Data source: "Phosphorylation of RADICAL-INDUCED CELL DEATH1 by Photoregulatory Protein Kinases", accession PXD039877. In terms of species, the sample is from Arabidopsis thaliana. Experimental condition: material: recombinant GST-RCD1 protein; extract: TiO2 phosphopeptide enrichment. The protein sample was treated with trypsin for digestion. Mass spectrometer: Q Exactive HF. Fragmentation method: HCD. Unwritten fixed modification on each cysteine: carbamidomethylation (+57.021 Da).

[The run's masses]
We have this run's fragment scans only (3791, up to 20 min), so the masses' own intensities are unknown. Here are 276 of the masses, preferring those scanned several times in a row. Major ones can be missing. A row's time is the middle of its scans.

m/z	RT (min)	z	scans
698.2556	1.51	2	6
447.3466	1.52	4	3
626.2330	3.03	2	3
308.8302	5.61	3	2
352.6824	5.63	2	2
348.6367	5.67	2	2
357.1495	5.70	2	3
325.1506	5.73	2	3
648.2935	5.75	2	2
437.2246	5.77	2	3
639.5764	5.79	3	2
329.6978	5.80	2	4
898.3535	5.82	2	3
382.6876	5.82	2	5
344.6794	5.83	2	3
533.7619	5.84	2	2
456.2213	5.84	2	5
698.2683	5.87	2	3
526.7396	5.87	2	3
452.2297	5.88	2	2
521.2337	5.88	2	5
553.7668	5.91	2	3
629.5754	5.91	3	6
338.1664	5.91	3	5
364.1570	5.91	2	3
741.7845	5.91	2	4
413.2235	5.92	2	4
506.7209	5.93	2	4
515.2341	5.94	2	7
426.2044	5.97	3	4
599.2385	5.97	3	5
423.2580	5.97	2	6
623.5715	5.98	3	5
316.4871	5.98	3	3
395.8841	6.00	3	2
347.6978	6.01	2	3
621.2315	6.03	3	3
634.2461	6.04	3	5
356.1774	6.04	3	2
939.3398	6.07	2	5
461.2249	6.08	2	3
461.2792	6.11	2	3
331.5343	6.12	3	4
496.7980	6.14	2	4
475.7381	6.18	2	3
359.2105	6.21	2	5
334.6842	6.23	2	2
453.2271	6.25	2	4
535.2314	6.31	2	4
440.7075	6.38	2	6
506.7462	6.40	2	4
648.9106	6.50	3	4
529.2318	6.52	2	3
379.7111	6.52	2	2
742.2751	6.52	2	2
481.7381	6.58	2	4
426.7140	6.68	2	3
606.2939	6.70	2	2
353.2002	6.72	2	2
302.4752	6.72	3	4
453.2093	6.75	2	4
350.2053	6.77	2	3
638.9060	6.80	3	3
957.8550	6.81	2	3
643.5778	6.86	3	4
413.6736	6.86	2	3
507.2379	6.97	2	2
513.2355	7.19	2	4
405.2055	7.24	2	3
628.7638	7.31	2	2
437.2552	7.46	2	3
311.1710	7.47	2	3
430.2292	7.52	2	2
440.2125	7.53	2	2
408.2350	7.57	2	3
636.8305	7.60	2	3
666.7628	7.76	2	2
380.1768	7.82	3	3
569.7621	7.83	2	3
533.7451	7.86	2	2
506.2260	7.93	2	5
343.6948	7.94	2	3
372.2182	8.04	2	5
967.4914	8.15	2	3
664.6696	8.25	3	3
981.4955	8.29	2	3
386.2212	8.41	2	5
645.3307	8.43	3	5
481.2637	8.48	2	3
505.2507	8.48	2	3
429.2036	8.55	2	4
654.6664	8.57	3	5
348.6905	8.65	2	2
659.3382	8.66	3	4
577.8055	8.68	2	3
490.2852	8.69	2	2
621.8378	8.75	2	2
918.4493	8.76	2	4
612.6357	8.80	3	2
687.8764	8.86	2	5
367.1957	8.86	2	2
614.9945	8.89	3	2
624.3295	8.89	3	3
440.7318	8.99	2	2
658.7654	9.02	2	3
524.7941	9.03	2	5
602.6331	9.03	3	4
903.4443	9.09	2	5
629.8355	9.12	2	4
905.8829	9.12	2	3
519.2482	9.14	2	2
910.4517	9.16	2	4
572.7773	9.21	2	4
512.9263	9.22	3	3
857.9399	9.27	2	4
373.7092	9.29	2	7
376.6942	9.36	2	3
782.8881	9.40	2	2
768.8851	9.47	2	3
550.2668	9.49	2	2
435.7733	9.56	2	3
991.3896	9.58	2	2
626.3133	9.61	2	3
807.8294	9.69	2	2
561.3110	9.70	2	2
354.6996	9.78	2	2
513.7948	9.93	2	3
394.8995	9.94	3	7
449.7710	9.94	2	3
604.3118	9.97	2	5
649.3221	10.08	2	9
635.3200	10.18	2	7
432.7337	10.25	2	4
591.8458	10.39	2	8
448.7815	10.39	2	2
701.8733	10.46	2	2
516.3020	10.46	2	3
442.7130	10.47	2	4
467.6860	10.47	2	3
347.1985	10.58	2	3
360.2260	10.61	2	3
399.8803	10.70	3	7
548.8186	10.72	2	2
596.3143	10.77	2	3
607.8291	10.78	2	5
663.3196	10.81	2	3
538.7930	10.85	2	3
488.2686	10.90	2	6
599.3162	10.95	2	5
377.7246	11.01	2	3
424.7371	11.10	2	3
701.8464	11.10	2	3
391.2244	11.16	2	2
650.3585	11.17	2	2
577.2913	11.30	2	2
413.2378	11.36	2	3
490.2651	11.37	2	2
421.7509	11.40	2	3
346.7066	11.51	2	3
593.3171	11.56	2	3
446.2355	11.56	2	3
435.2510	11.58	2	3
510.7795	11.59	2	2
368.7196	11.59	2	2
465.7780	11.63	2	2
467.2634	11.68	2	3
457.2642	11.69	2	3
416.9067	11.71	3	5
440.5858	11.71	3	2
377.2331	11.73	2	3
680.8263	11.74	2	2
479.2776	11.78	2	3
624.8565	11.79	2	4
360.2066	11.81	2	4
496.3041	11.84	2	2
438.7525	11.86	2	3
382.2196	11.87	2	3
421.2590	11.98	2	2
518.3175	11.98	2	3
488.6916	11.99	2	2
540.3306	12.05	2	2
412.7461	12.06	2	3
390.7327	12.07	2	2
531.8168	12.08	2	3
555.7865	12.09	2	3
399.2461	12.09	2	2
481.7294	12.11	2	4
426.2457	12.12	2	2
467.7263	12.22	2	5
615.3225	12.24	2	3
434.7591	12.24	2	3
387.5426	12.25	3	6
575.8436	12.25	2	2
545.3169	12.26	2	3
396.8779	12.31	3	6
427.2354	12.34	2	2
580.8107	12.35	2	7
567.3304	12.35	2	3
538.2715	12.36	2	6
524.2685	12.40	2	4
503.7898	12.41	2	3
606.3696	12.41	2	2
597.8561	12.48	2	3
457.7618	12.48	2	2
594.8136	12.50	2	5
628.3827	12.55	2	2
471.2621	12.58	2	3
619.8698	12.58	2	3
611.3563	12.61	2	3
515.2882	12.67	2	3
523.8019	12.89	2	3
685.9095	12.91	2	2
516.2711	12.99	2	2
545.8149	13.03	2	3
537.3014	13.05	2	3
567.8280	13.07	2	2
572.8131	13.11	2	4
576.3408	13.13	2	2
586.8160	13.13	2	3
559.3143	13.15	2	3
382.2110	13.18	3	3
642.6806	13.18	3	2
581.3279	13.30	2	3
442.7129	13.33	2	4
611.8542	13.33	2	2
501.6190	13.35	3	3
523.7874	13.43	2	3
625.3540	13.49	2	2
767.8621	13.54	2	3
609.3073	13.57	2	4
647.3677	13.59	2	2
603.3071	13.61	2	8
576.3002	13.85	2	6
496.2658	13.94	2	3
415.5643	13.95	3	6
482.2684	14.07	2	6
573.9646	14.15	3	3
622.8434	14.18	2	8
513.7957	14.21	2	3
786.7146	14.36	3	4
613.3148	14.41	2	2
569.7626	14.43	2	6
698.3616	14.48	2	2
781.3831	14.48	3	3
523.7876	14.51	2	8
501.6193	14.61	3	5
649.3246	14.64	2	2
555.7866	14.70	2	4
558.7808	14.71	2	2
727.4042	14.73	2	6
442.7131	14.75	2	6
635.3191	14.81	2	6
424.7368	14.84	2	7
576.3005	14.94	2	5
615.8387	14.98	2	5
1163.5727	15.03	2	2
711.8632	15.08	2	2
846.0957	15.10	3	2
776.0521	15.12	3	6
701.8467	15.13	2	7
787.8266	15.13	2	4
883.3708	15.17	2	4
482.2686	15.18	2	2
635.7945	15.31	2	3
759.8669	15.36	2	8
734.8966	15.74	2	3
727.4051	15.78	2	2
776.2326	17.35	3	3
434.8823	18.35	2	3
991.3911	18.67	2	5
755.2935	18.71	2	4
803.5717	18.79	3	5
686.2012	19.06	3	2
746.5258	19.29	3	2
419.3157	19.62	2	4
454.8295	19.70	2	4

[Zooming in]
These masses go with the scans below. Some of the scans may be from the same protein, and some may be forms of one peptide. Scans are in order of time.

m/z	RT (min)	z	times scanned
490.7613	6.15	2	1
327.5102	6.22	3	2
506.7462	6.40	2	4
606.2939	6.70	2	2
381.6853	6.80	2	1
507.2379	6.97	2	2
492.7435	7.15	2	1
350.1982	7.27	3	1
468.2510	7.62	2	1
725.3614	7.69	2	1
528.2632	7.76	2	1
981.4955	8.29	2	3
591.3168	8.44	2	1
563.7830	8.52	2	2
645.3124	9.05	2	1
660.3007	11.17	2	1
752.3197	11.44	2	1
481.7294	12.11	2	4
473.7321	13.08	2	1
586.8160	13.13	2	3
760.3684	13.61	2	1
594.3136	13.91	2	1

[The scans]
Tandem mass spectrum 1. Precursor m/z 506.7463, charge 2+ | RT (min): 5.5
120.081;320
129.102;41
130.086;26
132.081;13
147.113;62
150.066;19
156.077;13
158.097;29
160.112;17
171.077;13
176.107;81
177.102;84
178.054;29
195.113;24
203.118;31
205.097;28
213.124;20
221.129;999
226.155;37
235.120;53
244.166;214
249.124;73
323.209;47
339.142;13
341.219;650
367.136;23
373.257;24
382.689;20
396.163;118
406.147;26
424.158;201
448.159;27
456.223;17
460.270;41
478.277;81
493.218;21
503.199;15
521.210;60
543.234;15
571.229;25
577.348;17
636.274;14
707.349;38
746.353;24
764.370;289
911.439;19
Peak annotations:
| m/z | ion |
|---|---|
| 147.113 | y1 +K |
| 244.166 | y2 +P |
| 341.219 | y3 +P |
| 478.277 | y4 +H |
| 707.349 | y7 +GGD |
| 764.370 | y8 +G |
| 382.689 | y8++ |
| 911.439 | y9 +F |
| 456.223 | y9++ |
| 249.124 | b2 +TF |
| 129.102 | y1-H2O |
| 130.086 | y1-NH3 |
| 226.155 | y2-H2O |
| 323.209 | y3-H2O |
| 460.270 | y4-H2O |
| 746.353 | y8-H2O |
| 221.129 | a2 |
| 177.102 | int. FG-CO |
| 195.113 | int. PP |
| 205.097 | int. FG |
| 235.120 | int. HP |
| 367.136 | int. GGDH |
| 120.081 | imm F |
Candidates, best first:
1. TFGGGDHPPK (99%)

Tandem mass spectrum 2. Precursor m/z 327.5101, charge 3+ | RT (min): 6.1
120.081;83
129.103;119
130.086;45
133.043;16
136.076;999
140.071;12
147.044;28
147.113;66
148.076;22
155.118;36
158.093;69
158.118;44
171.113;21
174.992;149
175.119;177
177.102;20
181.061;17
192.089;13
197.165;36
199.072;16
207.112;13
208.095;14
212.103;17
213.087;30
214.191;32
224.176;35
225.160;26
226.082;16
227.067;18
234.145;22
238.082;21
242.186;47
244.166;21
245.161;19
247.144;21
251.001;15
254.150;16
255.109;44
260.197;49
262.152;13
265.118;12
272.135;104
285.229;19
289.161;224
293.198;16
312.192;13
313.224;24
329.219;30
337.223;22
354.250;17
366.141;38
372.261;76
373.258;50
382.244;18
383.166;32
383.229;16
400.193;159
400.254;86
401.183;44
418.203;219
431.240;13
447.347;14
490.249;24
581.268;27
Peak annotations:
| m/z | ion |
|---|---|
| 175.119 | y1 +R |
| 289.161 | y2 +N |
| 418.203 | y3 +E |
| 581.268 | y4 +Y |
| 242.186 | b2 +KL |
| 329.219 | b3 +S |
| 400.254 | b4 +A |
| 158.093 | y1-NH3 |
| 272.135 | y2-NH3 |
| 400.193 | y3-H2O |
| 224.176 | b2-H2O |
| 225.160 | b2-NH3 |
| 312.192 | b3-NH3 |
| 382.244 | b4-H2O |
| 383.229 | b4-NH3 |
| 214.191 | a2 |
| 372.261 | a4 |
| 136.076 | imm Y |
Candidates, best first:
1. KLSAYENR (99%)

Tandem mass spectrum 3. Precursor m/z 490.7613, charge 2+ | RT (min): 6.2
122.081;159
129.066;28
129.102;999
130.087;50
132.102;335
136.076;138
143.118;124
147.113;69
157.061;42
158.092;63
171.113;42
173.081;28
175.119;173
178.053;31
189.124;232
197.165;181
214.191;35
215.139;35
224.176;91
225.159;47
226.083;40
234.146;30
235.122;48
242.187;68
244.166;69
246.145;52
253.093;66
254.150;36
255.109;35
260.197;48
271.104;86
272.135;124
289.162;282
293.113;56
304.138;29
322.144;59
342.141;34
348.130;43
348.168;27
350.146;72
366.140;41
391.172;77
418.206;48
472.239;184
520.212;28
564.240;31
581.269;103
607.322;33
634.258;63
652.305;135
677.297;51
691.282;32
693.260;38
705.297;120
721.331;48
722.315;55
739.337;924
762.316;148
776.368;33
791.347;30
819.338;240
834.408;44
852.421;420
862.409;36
The same neutral mass as scan 2, at another charge and at about the same time. Shared peaks include scan 2's b2, y1, y2, y3 and y4.
Peak annotations:
| m/z | ion |
|---|---|
| 175.119 | y1 +R |
| 289.162 | y2 +N |
| 418.206 | y3 +E |
| 581.269 | y4 +Y |
| 652.305 | y5 +A |
| 739.337 | y6 +S |
| 852.421 | y7 +L |
| 242.187 | b2 +KL |
| 158.092 | y1-NH3 |
| 272.135 | y2-NH3 |
| 564.240 | y4-NH3 |
| 721.331 | y6-H2O |
| 722.315 | y6-NH3 |
| 834.408 | y7-H2O |
| 224.176 | b2-H2O |
| 225.159 | b2-NH3 |
| 214.191 | a2 |
| 136.076 | imm Y |
Candidates, best first:
1. KLSAYENR (99%)

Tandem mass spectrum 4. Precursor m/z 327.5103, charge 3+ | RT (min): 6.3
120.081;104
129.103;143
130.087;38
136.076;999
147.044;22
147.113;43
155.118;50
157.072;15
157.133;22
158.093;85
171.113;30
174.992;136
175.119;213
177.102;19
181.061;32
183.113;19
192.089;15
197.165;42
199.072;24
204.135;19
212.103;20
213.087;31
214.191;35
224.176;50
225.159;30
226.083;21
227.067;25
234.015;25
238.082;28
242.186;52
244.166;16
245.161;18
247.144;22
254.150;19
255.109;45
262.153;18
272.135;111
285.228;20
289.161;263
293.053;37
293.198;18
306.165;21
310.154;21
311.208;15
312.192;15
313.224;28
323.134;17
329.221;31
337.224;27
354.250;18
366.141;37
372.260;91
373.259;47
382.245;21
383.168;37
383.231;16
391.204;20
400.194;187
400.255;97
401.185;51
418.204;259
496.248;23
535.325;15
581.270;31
Same precursor as scan 2 and at about the same time. Shared peaks include scan 2's b2, b3, b4, y1, y2, y3 and y4.
Peak annotations:
| m/z | ion |
|---|---|
| 175.119 | y1 +R |
| 289.161 | y2 +N |
| 418.204 | y3 +E |
| 581.270 | y4 +Y |
| 242.186 | b2 +KL |
| 329.221 | b3 +S |
| 400.255 | b4 +A |
| 158.093 | y1-NH3 |
| 272.135 | y2-NH3 |
| 400.194 | y3-H2O |
| 224.176 | b2-H2O |
| 225.159 | b2-NH3 |
| 311.208 | b3-H2O |
| 312.192 | b3-NH3 |
| 382.245 | b4-H2O |
| 383.231 | b4-NH3 |
| 214.191 | a2 |
| 372.260 | a4 |
| 136.076 | imm Y |
Candidates, best first:
1. KLSAYENR (99%)

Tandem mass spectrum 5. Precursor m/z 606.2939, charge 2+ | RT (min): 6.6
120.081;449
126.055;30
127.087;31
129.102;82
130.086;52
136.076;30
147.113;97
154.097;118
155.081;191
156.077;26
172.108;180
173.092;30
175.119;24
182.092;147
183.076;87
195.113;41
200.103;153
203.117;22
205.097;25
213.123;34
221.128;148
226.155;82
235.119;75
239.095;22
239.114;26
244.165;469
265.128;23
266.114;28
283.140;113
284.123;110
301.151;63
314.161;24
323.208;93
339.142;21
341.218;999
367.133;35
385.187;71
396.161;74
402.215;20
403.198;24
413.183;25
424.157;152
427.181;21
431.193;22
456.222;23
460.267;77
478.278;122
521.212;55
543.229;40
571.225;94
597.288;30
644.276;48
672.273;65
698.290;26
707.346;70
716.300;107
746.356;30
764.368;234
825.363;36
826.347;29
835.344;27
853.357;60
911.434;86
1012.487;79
Compared with scan 1, this peptide measures about 199.10 Da heavier. Recurring here: scan 1's y1, y2, y3, y4, y7, y8, y9 and y9++.
Peak annotations:
| m/z | ion |
|---|---|
| 147.113 | y1 +K |
| 244.165 | y2 +P |
| 341.218 | y3 +P |
| 478.278 | y4 +H |
| 707.346 | y7 +GGD |
| 764.368 | y8 +G |
| 911.434 | y9 +F |
| 456.222 | y9++ |
| 1012.487 | y10 +T |
| 200.103 | b2 +QA |
| 301.151 | b3 +T |
| 129.102 | y1-H2O |
| 130.086 | y1-NH3 |
| 226.155 | y2-H2O |
| 323.208 | y3-H2O |
| 460.267 | y4-H2O |
| 746.356 | y8-H2O |
| 182.092 | b2-H2O |
| 183.076 | b2-NH3 |
| 283.140 | b3-H2O |
| 284.123 | b3-NH3 |
| 431.193 | b4-NH3 |
| 716.300 | b8-H2O |
| 853.357 | b9-H2O |
| 427.181 | b9-H2O++ |
| 172.108 | a2 |
| 597.288 | p-H2O++ |
| 155.081 | int. AT-H2O |
| 173.092 | int. AT |
| 195.113 | int. PP |
| 205.097 | int. FG |
| 235.119 | int. HP |
| 120.081 | imm F |
Candidates, best first:
1. QATFGGGDHPPK (99%)

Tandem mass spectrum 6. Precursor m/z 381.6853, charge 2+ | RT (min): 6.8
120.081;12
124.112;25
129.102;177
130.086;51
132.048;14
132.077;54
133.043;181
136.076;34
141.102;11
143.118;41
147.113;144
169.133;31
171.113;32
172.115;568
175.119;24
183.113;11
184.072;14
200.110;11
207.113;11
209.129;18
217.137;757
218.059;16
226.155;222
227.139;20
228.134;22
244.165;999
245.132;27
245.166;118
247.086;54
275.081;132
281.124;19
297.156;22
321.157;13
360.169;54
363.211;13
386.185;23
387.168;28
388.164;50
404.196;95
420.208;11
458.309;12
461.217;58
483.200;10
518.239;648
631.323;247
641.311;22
Peak annotations:
| m/z | ion |
|---|---|
| 147.113 | y1 +K |
| 244.165 | y2 +P |
| 404.196 | y3 +C |
| 461.217 | y4 +G |
| 518.239 | y5 +G |
| 631.323 | y6 +L |
| 245.132 | b2 +ML |
| 129.102 | y1-H2O |
| 130.086 | y1-NH3 |
| 226.155 | y2-H2O |
| 227.139 | y2-NH3 |
| 386.185 | y3-H2O |
| 387.168 | y3-NH3 |
| 217.137 | a2 |
| 143.118 | int. LG-CO |
| 171.113 | int. LG |
| 218.059 | int. GC |
| 228.134 | int. LGG |
| 275.081 | int. GGC |
| 388.164 | int. LGGC |
| 133.043 | imm C(cam) |
Candidates, best first:
1. MLGGCPK (99%)

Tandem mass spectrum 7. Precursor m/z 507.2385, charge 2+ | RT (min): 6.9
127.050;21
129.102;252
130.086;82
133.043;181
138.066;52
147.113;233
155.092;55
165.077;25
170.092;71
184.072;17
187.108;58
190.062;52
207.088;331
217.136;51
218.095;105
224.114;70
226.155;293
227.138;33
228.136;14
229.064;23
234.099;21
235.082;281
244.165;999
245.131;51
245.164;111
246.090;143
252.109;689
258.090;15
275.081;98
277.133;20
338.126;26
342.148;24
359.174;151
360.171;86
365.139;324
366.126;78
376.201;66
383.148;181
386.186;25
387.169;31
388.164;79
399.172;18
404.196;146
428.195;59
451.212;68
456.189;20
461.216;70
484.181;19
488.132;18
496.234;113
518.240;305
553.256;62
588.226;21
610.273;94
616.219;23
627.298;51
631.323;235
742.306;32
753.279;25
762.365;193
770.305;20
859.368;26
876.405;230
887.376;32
Compared with scan 6, the neutral mass is about 251.11 Da heavier. The peaks in common include that scan's y1, y2, y3, y4, y5 and y6. Shifted by that mass: scan 6's b2 to 496.234 (b4 here).
Peak annotations:
| m/z | ion |
|---|---|
| 147.113 | y1 +K |
| 244.165 | y2 +P |
| 404.196 | y3 +C |
| 461.216 | y4 +G |
| 518.240 | y5 +G |
| 631.323 | y6 +L |
| 762.365 | y7 +M |
| 876.405 | y8 +N |
| 252.109 | b2 +HN |
| 383.148 | b3 +M |
| 496.234 | b4 +L |
| 553.256 | b5 +G |
| 277.133 | b5++ |
| 610.273 | b6 +G |
| 770.305 | b7 +C |
| 129.102 | y1-H2O |
| 130.086 | y1-NH3 |
| 226.155 | y2-H2O |
| 227.138 | y2-NH3 |
| 386.186 | y3-H2O |
| 387.169 | y3-NH3 |
| 234.099 | b2-H2O |
| 235.082 | b2-NH3 |
| 365.139 | b3-H2O |
| 366.126 | b3-NH3 |
| 753.279 | b7-NH3 |
| 224.114 | a2 |
| 217.136 | int. ML-CO |
| 218.095 | int. NM-CO |
| 228.136 | int. LGG |
| 245.131 | int. ML |
| 246.090 | int. NM |
| 258.090 | int. CP |
| 275.081 | int. GGC |
| 359.174 | int. NML |
| 388.164 | int. LGGC |
| 133.043 | imm C(cam) |
Candidates, best first:
1. HNMLGGCPK (99%)

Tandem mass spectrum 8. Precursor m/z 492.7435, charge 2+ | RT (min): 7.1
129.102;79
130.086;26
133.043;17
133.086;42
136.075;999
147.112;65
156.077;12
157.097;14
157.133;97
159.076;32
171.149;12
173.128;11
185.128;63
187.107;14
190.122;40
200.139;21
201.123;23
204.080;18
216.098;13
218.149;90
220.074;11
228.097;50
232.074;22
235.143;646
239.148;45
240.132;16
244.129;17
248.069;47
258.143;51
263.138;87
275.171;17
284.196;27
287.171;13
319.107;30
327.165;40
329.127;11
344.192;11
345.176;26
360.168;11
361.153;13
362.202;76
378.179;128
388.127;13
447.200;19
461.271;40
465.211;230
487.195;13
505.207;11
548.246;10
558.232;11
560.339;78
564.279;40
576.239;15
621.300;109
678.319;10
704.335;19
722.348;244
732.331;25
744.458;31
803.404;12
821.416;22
Peak annotations:
| m/z | ion |
|---|---|
| 147.112 | y1 +K |
| 218.149 | y2 +A |
| 378.179 | y3 +C |
| 465.211 | y4 +S |
| 564.279 | y5 +V |
| 621.300 | y6 +G |
| 722.348 | y7 +T |
| 821.416 | y8 +V |
| 263.138 | b2 +YV |
| 129.102 | y1-H2O |
| 130.086 | y1-NH3 |
| 200.139 | y2-H2O |
| 201.123 | y2-NH3 |
| 360.168 | y3-H2O |
| 361.153 | y3-NH3 |
| 447.200 | y4-H2O |
| 704.335 | y7-H2O |
| 803.404 | y8-H2O |
| 235.143 | a2 |
| 157.097 | int. GV |
| 159.076 | int. TG |
| 187.107 | int. VS |
| 204.080 | int. CA-CO |
| 220.074 | int. SC-CO |
| 232.074 | int. CA |
| 240.132 | int. VTG-H2O |
| 244.129 | int. GVS |
| 248.069 | int. SC |
| 258.143 | int. VTG |
| 319.107 | int. SCA |
| 345.176 | int. TGVS |
| 133.043 | imm C(cam) |
| 136.075 | imm Y |
Candidates, best first:
1. YVTGVSCAK (99%)

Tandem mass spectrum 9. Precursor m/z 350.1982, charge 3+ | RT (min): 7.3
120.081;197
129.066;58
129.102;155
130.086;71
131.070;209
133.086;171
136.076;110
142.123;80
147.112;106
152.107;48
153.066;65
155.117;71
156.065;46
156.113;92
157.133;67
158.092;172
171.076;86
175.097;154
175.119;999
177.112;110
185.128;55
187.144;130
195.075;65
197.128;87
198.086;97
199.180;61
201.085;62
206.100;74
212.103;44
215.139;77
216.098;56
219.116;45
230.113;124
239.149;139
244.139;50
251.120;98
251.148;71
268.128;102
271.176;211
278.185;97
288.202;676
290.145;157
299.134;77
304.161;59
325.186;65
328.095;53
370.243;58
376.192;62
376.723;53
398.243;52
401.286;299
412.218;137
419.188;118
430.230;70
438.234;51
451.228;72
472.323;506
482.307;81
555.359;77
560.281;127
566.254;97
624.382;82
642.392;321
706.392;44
Peak annotations:
| m/z | ion |
|---|---|
| 175.119 | y1 +R |
| 288.202 | y2 +I |
| 401.286 | y3 +I |
| 472.323 | y4 +A |
| 706.392 | y6 +SM(ox) |
| 215.139 | b2 +LT |
| 430.230 | b4 +QS |
| 158.092 | y1-NH3 |
| 271.176 | y2-NH3 |
| 555.359 | y5-CH4SO |
| 642.392 | y6-CH4SO |
| 197.128 | b2-H2O |
| 325.186 | b3-H2O |
| 412.218 | b4-H2O |
| 187.144 | a2 |
| 157.133 | int. AI-CO |
| 185.128 | int. AI |
| 198.086 | int. QS-H2O |
| 212.103 | int. TQ-H2O |
| 216.098 | int. QS |
| 230.113 | int. TQ |
Candidates, best first:
1. LTQSM(ox)AIIR (99%)

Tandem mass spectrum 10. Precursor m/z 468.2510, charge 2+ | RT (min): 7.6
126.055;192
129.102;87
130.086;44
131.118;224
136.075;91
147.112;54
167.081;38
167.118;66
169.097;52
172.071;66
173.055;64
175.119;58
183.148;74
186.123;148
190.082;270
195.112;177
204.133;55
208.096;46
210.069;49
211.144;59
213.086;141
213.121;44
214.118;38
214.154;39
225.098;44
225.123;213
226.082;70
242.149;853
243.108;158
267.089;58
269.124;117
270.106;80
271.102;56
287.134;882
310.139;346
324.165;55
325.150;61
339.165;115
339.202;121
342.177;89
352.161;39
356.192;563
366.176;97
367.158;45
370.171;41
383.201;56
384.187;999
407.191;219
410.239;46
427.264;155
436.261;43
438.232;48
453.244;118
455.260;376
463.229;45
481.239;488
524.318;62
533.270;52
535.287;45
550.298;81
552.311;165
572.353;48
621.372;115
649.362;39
Peak annotations:
| m/z | ion |
|---|---|
| 190.082 | y2 +NG |
| 287.134 | y3 +P |
| 384.187 | y4 +P |
| 481.239 | y5 +P |
| 242.149 | b2 +LQ |
| 356.192 | b3 +N |
| 455.260 | b4 +V |
| 552.311 | b5 +P |
| 649.362 | b6 +P |
| 172.071 | y2-H2O |
| 173.055 | y2-NH3 |
| 269.124 | y3-H2O |
| 270.106 | y3-NH3 |
| 366.176 | y4-H2O |
| 367.158 | y4-NH3 |
| 225.123 | b2-NH3 |
| 339.165 | b3-NH3 |
| 438.232 | b4-NH3 |
| 535.287 | b5-NH3 |
| 214.154 | a2 |
| 427.264 | a4 |
| 524.318 | a5 |
| 621.372 | a6 |
| 167.118 | int. PP-CO |
| 186.123 | int. NV-CO |
| 195.112 | int. PP |
| 214.118 | int. NV |
| 243.108 | int. QN |
| 342.177 | int. QNV |
Candidates, best first:
1. LQNVPPPNG (99%)

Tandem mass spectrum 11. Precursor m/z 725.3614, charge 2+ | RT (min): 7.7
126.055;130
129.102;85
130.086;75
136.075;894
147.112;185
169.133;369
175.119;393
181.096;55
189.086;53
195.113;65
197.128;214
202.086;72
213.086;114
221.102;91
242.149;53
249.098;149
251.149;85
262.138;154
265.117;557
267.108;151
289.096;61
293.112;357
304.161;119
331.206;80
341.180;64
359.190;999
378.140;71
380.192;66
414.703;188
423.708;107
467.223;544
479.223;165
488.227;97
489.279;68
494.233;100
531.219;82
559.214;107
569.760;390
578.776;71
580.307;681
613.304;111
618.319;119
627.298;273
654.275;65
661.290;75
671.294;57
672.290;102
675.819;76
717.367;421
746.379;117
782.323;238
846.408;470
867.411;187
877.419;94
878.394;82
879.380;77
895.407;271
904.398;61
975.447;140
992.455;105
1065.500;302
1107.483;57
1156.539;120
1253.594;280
Peak annotations:
| m/z | ion |
|---|---|
| 147.112 | y1 +K |
| 262.138 | y2 +D |
| 359.190 | y3 +P |
| 1156.539 | y10 |
| 578.776 | y10++ |
| 1253.594 | y11 +P |
| 627.298 | y11++ |
| 675.819 | y12++ +P |
| 197.128 | b2 +VP |
| 129.102 | y1-H2O |
| 130.086 | y1-NH3 |
| 341.180 | y3-H2O |
| 569.760 | y10-H2O++ |
| 169.133 | a2 |
| 494.233 | int. PPNGQ |
Candidates, best first:
1. VPPPNGQCQIPDK (99%)

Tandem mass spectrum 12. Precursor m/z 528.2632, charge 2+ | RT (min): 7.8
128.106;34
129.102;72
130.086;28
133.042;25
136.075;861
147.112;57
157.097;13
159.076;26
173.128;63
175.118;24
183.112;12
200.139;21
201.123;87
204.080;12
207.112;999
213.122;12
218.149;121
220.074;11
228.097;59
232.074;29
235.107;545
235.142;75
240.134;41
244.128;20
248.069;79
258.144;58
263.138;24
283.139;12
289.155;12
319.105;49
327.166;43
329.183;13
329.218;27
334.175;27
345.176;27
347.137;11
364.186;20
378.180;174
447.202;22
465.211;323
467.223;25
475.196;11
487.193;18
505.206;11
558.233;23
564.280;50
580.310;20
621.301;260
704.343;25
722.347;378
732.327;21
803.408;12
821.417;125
Compared with scan 8, the neutral mass is about 71.04 Da heavier. The peaks in common include scan 8's y1, y2, y3, y4, y5, y6, y7 and y8. Moved by the same mass: scan 8's b2 to 334.175 (b3 here).
Peak annotations:
| m/z | ion |
|---|---|
| 147.112 | y1 +K |
| 218.149 | y2 +A |
| 378.180 | y3 +C |
| 465.211 | y4 +S |
| 564.280 | y5 +V |
| 621.301 | y6 +G |
| 722.347 | y7 +T |
| 821.417 | y8 +V |
| 235.107 | b2 +AY |
| 334.175 | b3 +V |
| 129.102 | y1-H2O |
| 130.086 | y1-NH3 |
| 200.139 | y2-H2O |
| 201.123 | y2-NH3 |
| 447.202 | y4-H2O |
| 704.343 | y7-H2O |
| 803.408 | y8-H2O |
| 207.112 | a2 |
| 157.097 | int. GV |
| 159.076 | int. TG |
| 204.080 | int. CA-CO |
| 220.074 | int. SC-CO |
| 232.074 | int. CA |
| 235.142 | int. YV-CO |
| 240.134 | int. VTG-H2O |
| 244.128 | int. GVS |
| 248.069 | int. SC |
| 258.144 | int. VTG |
| 263.138 | int. YV |
| 319.105 | int. SCA |
| 345.176 | int. TGVS |
| 347.137 | int. VSC |
| 364.186 | int. YVT |
| 133.042 | imm C(cam) |
| 136.075 | imm Y |
Candidates, best first:
1. AYVTGVSCAK (99%)

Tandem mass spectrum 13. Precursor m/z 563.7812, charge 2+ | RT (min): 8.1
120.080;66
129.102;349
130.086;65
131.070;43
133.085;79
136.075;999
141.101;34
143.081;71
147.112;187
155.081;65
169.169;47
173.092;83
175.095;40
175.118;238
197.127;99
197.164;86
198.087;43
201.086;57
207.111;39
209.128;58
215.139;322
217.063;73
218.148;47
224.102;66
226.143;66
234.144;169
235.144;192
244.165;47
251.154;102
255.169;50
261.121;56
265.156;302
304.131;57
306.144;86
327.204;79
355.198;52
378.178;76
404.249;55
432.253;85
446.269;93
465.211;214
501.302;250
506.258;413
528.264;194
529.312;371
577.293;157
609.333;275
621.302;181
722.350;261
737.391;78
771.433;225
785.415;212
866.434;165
Relative to scan 12, the neutral mass is about 71.04 Da heavier. The peaks in common include that scan's y1, y2, y3, y4, y6 and y7. Shifted by that mass: scan 12's b2 to 306.144 (b3 here).
Peak annotations:
| m/z | ion |
|---|---|
| 147.112 | y1 +K |
| 218.148 | y2 +A |
| 378.178 | y3 +C |
| 465.211 | y4 +S |
| 621.302 | y6 +GV |
| 722.350 | y7 +T |
| 528.264 | y10++ +AYV |
| 143.081 | b2 +AA |
| 306.144 | b3 +Y |
| 506.258 | b5 +VT |
| 129.102 | y1-H2O |
| 130.086 | y1-NH3 |
| 136.075 | imm Y |
Candidates, best first:
1. AAYVTGVSCAK (99%)

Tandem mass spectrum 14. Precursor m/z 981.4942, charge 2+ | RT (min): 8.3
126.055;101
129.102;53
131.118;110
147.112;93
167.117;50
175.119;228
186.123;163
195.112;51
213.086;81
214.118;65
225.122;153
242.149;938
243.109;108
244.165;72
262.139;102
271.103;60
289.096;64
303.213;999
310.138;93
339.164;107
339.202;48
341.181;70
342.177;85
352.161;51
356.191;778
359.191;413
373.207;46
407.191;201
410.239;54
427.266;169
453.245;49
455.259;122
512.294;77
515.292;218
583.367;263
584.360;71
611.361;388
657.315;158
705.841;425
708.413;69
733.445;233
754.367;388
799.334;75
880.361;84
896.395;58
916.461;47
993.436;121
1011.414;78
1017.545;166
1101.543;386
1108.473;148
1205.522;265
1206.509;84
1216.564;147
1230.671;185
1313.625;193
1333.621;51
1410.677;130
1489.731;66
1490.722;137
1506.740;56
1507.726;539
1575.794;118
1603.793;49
Compared with scan 10, this peptide measures about 1026.49 Da heavier. Recurring here: that scan's b2, b3 and b4. Moved by the same mass: scan 10's y2 to 1216.564 (y10 here), y3 to 1313.625 (y11 here), y4 to 1410.677 (y12 here), y5 to 1507.726 (y13 here).
Peak annotations:
| m/z | ion |
|---|---|
| 175.119 | y1 +R |
| 303.213 | y2 +K |
| 515.292 | y4 +PD |
| 916.461 | y7 +CQI |
| 1101.543 | y9 +GQ |
| 1216.564 | y10 +N(deam) |
| 1313.625 | y11 +P |
| 657.315 | y11++ |
| 1410.677 | y12 +P |
| 705.841 | y12++ |
| 1507.726 | y13 +P |
| 754.367 | y13++ |
| 242.149 | b2 +LQ |
| 356.191 | b3 +N |
| 455.259 | b4 +V |
| 225.122 | b2-NH3 |
| 339.164 | b3-NH3 |
| 427.266 | a4 |
| 167.117 | int. PP-CO |
| 186.123 | int. NV-CO |
| 195.112 | int. PP |
| 213.086 | int. PN(deam) |
| 214.118 | int. NV |
| 243.109 | int. QN |
| 289.096 | int. QC |
| 310.138 | int. PPN(deam) |
| 339.202 | int. QIP |
| 341.181 | int. PDK |
| 342.177 | int. QNV |
| 407.191 | int. PPPN(deam) |
Candidates, best first:
1. LQNVPPPN(deam)GQCQIPDKR (99%)

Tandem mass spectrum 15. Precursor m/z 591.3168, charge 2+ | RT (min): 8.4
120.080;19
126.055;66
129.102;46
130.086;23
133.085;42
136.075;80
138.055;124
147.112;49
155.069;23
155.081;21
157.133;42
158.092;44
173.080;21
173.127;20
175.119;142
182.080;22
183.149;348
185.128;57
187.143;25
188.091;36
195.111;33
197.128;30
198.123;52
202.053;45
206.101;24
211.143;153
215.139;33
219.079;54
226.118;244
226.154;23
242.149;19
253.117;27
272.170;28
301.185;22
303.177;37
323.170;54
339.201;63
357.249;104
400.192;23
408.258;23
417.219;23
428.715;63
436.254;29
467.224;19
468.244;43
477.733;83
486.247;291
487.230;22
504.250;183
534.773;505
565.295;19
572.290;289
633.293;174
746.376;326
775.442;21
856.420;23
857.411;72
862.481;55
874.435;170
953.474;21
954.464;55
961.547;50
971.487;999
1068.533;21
Peak annotations:
| m/z | ion |
|---|---|
| 175.119 | y1 +R |
| 303.177 | y3 +GA |
| 417.219 | y4 +N |
| 504.250 | y5 +S |
| 633.293 | y6 +E |
| 746.376 | y7 +L |
| 874.435 | y8 +Q |
| 971.487 | y9 +P |
| 486.247 | y9++ |
| 1068.533 | y10 +P |
| 534.773 | y10++ |
| 211.143 | b2 +LP |
| 436.254 | b4 +PQ |
| 158.092 | y1-NH3 |
| 400.192 | y4-NH3 |
| 487.230 | y5-NH3 |
| 856.420 | y8-H2O |
| 857.411 | y8-NH3 |
| 428.715 | y8-H2O++ |
| 953.474 | y9-H2O |
| 954.464 | y9-NH3 |
| 477.733 | y9-NH3++ |
| 183.149 | a2 |
| 408.258 | a4 |
| 195.111 | int. PP |
| 198.123 | int. PQ-CO |
| 226.118 | int. PQ |
| 242.149 | int. QL |
| 323.170 | int. PPQ |
| 339.201 | int. PQL |
| 468.244 | int. PQLE |
| 565.295 | int. PPQLE |
Candidates, best first:
1. LPPQLESNGAR (99%)

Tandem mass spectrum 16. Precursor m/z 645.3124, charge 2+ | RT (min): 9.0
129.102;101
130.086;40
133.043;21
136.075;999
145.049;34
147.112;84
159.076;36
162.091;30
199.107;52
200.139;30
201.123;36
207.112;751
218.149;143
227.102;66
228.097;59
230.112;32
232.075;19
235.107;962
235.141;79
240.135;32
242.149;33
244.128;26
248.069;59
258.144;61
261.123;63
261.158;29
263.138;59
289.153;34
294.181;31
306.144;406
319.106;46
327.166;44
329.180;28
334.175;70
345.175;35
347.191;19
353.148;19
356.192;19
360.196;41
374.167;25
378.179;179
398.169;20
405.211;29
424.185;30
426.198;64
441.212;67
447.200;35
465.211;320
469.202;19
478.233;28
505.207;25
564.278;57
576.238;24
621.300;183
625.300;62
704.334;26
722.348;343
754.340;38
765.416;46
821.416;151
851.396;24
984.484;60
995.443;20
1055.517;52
Compared with scan 13, this peptide measures about 163.06 Da heavier. The peaks in common include that scan's y1, y2, y3, y4, y6 and y7. Moved by the same mass: scan 13's b2 to 306.144 (b3 here), b3 to 469.202 (b4 here).
Peak annotations:
| m/z | ion |
|---|---|
| 147.112 | y1 +K |
| 218.149 | y2 +A |
| 378.179 | y3 +C |
| 465.211 | y4 +S |
| 564.278 | y5 +V |
| 621.300 | y6 +G |
| 722.348 | y7 +T |
| 821.416 | y8 +V |
| 984.484 | y9 +Y |
| 1055.517 | y10 +A |
| 235.107 | b2 +YA |
| 306.144 | b3 +A |
| 469.202 | b4 +Y |
| 129.102 | y1-H2O |
| 130.086 | y1-NH3 |
| 200.139 | y2-H2O |
| 201.123 | y2-NH3 |
| 447.200 | y4-H2O |
| 704.334 | y7-H2O |
| 207.112 | a2 |
| 441.212 | a4 |
| 159.076 | int. TG |
| 232.075 | int. CA |
| 235.141 | int. YV-CO |
| 240.135 | int. VTG-H2O |
| 244.128 | int. GVS |
| 248.069 | int. SC |
| 258.144 | int. VTG |
| 263.138 | int. YV |
| 319.106 | int. SCA |
| 334.175 | int. AYV |
| 345.175 | int. TGVS |
| 405.211 | int. AAYV |
| 133.043 | imm C(cam) |
| 136.075 | imm Y |
Candidates, best first:
1. YAAYVTGVSCAK (99%)

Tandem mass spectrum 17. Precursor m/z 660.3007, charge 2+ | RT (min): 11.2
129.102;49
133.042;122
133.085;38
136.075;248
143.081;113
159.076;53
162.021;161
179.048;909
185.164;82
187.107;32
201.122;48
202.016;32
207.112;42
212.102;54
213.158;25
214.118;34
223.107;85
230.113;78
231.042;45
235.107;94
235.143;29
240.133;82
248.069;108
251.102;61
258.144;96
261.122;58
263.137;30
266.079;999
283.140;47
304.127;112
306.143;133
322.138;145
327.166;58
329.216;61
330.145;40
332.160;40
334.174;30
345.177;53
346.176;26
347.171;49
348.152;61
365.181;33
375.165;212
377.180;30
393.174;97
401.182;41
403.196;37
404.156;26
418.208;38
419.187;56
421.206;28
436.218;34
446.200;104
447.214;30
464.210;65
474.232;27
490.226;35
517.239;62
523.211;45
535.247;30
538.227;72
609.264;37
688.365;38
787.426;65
Peak annotations:
| m/z | ion |
|---|---|
| 179.048 | y1 +C |
| 266.079 | y2 +S |
| 523.211 | y5 +TGV |
| 143.081 | b2 +AA |
| 230.113 | b3 +S |
| 393.174 | b4 +Y |
| 464.210 | b5 +A |
| 535.247 | b6 +A |
| 248.069 | y2-H2O |
| 404.156 | y4-H2O |
| 212.102 | b3-H2O |
| 375.165 | b4-H2O |
| 446.200 | b5-H2O |
| 517.239 | b6-H2O |
| 365.181 | a4 |
| 436.218 | a5 |
| 159.076 | int. AS |
| 187.107 | int. VS |
| 201.122 | int. VT |
| 207.112 | int. YA-CO |
| 223.107 | int. SY-CO |
| 235.107 | int. YA |
| 235.143 | int. YV-CO |
| 240.133 | int. VTG-H2O |
| 251.102 | int. SY |
| 258.144 | int. VTG |
| 263.137 | int. YV |
| 304.127 | int. ASY-H2O |
| 306.143 | int. YAA |
| 322.138 | int. ASY |
| 334.174 | int. AYV |
| 345.177 | int. TGVS |
| 421.206 | int. YVTG |
| 133.042 | imm C(cam) |
| 136.075 | imm Y |
Candidates, best first:
1. AASYAAYVTGVSC (99%)

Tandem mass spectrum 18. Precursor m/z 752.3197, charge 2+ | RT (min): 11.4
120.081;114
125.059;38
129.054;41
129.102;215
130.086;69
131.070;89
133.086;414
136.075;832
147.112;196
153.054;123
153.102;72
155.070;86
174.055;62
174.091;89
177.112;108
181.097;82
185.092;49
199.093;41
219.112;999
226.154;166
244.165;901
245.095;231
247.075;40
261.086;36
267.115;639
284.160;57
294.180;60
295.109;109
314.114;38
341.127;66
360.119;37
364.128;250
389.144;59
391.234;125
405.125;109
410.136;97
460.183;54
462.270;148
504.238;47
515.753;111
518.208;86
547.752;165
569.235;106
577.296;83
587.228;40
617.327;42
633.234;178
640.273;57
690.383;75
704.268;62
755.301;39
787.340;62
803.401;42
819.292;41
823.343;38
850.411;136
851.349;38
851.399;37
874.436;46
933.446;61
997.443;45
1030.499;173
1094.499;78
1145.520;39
Peak annotations:
| m/z | ion |
|---|---|
| 147.112 | y1 +K |
| 244.165 | y2 +P |
| 391.234 | y3 +F |
| 462.270 | y4 +A |
| 577.296 | y5 +D |
| 690.383 | y6 +L |
| 850.411 | y7 +C |
| 997.443 | y8 +M(ox) |
| 1094.499 | y9 +P |
| 547.752 | y9++ |
| 295.109 | b2 +YM |
| 410.136 | b3 +D |
| 129.102 | y1-H2O |
| 130.086 | y1-NH3 |
| 226.154 | y2-H2O |
| 933.446 | y8-CH4SO |
| 1030.499 | y9-CH4SO |
| 515.753 | y9-CH4SO++ |
| 1145.520 | y10-CH4SO |
| 267.115 | a2 |
| 219.112 | int. AF |
| 245.095 | int. PM(ox) |
| 247.075 | int. MD |
| 360.119 | int. DPM(ox) |
| 389.144 | int. CLD |
| 405.125 | int. PM(ox)C |
| 460.183 | int. CLDA |
| 518.208 | int. PM(ox)CL |
| 633.234 | int. PM(ox)CLD |
| 704.268 | int. PM(ox)CLDA |
| 120.081 | imm F |
| 136.075 | imm Y |
Candidates, best first:
1. YMDPM(ox)CLDAFPK (99%)

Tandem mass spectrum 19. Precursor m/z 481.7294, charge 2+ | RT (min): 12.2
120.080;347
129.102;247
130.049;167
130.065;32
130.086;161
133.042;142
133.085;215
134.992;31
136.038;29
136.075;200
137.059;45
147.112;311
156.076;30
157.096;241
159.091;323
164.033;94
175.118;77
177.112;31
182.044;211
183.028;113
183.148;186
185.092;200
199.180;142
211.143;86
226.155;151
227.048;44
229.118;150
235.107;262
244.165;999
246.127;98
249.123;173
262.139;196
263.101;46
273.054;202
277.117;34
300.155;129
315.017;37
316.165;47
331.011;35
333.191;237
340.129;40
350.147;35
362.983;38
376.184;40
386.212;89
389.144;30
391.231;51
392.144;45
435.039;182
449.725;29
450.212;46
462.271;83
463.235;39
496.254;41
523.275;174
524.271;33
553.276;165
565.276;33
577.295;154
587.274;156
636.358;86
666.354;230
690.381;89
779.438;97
Peak annotations:
| m/z | ion |
|---|---|
| 175.118 | y1 +R |
| 450.212 | y3 +M(ox)Q |
| 587.274 | y4 +H |
| 263.101 | b2 +DF |
| 376.184 | b3 +L |
| 386.212 | y3-CH4SO |
| 523.275 | y4-CH4SO |
| 636.358 | y5-CH4SO |
| 235.107 | a2 |
| 449.725 | p-CH4SO++ |
| 120.080 | imm F |
Candidates, best first:
1. DFLHM(ox)QR (40%)
2. other (60%)

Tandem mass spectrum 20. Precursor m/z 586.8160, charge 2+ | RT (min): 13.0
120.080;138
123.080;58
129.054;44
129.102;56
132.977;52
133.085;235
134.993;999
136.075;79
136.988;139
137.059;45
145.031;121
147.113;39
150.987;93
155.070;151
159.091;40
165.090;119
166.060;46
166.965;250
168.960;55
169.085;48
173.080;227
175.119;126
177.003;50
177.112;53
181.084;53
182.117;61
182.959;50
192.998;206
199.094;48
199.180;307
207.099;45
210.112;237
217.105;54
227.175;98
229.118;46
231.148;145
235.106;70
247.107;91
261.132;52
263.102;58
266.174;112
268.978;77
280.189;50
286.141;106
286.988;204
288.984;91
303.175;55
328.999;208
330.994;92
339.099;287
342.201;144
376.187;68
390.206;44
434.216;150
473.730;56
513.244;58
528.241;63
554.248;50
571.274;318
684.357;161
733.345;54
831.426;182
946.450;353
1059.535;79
Peak annotations:
| m/z | ion |
|---|---|
| 175.119 | y1 +R |
| 303.175 | y2 +Q |
| 434.216 | y3 +M |
| 571.274 | y4 +H |
| 286.141 | y4++ |
| 684.357 | y5 +L |
| 831.426 | y6 +F |
| 946.450 | y7 +D |
| 473.730 | y7++ |
| 1059.535 | y8 +L |
| 227.175 | b2 +IL |
| 342.201 | b3 +D |
| 554.248 | y4-NH3 |
| 199.180 | a2 |
| 376.187 | int. LDF |
| 513.244 | int. DFLH |
| 120.080 | imm F |
Candidates, best first:
1. ILDFLHMQR (99%)

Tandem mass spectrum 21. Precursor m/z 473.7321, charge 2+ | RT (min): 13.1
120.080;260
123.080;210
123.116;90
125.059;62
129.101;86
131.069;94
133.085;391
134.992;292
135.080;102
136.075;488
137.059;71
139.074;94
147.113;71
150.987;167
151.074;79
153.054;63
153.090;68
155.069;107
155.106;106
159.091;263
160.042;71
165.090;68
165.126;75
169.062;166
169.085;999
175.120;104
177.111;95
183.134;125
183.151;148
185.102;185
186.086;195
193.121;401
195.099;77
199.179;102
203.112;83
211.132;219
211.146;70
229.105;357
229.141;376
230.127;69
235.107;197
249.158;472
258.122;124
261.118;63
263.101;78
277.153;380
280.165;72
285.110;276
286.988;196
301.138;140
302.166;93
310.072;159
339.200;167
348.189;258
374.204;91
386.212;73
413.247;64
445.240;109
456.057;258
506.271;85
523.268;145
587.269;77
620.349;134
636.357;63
Peak annotations: nothing assigned
Candidates, best first: unknown

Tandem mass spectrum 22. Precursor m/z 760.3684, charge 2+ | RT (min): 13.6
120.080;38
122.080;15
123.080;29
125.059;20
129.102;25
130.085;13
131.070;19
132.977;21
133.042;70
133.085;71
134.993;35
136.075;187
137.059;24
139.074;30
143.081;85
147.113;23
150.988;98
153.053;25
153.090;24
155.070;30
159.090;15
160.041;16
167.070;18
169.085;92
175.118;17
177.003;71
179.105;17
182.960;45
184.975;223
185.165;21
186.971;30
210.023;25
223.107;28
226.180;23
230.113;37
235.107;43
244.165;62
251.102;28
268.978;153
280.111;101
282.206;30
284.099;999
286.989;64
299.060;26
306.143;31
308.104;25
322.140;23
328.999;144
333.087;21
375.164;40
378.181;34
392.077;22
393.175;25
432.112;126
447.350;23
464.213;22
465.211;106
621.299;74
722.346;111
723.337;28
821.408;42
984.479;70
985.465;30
Peak annotations:
| m/z | ion |
|---|---|
| 147.113 | y1 +K |
| 378.181 | y3 +CA |
| 465.211 | y4 +S |
| 621.299 | y6 +GV |
| 722.346 | y7 +T |
| 821.408 | y8 +V |
| 984.479 | y9 +Y |
| 143.081 | b2 +AA |
| 230.113 | b3 +S |
| 393.175 | b4 +Y |
| 464.213 | b5 +A |
| 129.102 | y1-H2O |
| 130.085 | y1-NH3 |
| 375.164 | b4-H2O |
| 306.143 | int. YAA |
| 322.140 | int. ASY |
| 133.042 | imm C(cam) |
| 136.075 | imm Y |
Candidates, best first:
1. AASYAAYVTGVSCAK at M+1 (99%)

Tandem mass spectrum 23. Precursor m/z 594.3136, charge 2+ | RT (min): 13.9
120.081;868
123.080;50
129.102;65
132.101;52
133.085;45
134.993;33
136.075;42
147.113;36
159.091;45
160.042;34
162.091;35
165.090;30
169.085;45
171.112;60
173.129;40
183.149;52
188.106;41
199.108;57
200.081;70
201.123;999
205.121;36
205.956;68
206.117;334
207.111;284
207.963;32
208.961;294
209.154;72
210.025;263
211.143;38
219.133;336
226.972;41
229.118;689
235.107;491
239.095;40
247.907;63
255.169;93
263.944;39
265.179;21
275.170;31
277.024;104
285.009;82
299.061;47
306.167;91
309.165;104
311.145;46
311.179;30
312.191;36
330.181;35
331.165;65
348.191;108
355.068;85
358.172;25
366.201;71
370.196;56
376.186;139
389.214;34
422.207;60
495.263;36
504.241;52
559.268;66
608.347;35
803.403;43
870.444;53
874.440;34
Peak annotations:
| m/z | ion |
|---|---|
| 147.113 | y1 +K |
| 275.170 | y3 +AG |
| 389.214 | y4 +N |
| 504.241 | y5 +D |
| 309.165 | y6++ +I |
| 803.403 | y7 +W |
| 874.440 | y8 +A |
| 199.108 | b2 +TP |
| 312.191 | b3 +L |
| 129.102 | y1-H2O |
| 171.112 | a2 |
| 159.091 | imm W |
Candidates, best first:
1. TPLAWIDNAGK at M+2 (85%)
2. other (15%)

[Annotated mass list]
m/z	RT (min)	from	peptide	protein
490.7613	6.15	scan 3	KLSAYENR	RCD1
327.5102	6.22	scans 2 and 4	KLSAYENR	RCD1
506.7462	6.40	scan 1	TFGGGDHPPK	Glutathione S-transferase class-mu 26 kDa isozyme (P08515)
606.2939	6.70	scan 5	QATFGGGDHPPK	Glutathione S-transferase class-mu 26 kDa isozyme (P08515)
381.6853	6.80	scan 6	MLGGCPK	Glutathione S-transferase class-mu 26 kDa isozyme (P08515)
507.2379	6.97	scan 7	HNMLGGCPK	Glutathione S-transferase class-mu 26 kDa isozyme (P08515)
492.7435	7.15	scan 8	YVTGVSCAK	RCD1
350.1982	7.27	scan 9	LTQSM(ox)AIIR	Glutathione S-transferase class-mu 26 kDa isozyme (P08515)
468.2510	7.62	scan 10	LQNVPPPNG	RCD1
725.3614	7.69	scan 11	VPPPNGQCQIPDK	RCD1
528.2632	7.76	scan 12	AYVTGVSCAK	RCD1
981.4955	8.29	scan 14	LQNVPPPN(deam)GQCQIPDKR	RCD1
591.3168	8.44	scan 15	LPPQLESNGAR	a variant or close relative of RCD1
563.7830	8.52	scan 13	AAYVTGVSCAK	RCD1
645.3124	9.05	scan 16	YAAYVTGVSCAK	RCD1
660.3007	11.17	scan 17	AASYAAYVTGVSC	RCD1
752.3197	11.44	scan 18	YMDPM(ox)CLDAFPK	Glutathione S-transferase class-mu 26 kDa isozyme (P08515)
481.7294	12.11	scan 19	DFLHM(ox)QR (only a guess)	RCD1, if the peptide is right
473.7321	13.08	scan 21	no label	-
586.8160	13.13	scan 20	ILDFLHMQR	RCD1
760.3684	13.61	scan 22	AASYAAYVTGVSCAK at M+1	RCD1
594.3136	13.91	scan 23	TPLAWIDNAGK at M+2	RCD1

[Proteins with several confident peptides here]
- Scans 1, 5, 6, 7, 9 and 18: 6 peptides of Glutathione S-transferase class-mu 26 kDa isozyme (P08515, Schistosoma japonicum). These scans cover residues 65-73, 79-87, 164-175 and 207-218 of its 218 residues.
- Scans 2, 3, 4, 8, 10, 11, 12, 13, 14, 15, 16, 17, 20, 22 and 23: 13 peptides of Inactive poly [ADP-ribose] polymerase RCD1 (RCD1, Q8RY59) or of its close relatives. Scan 19 may belong here too.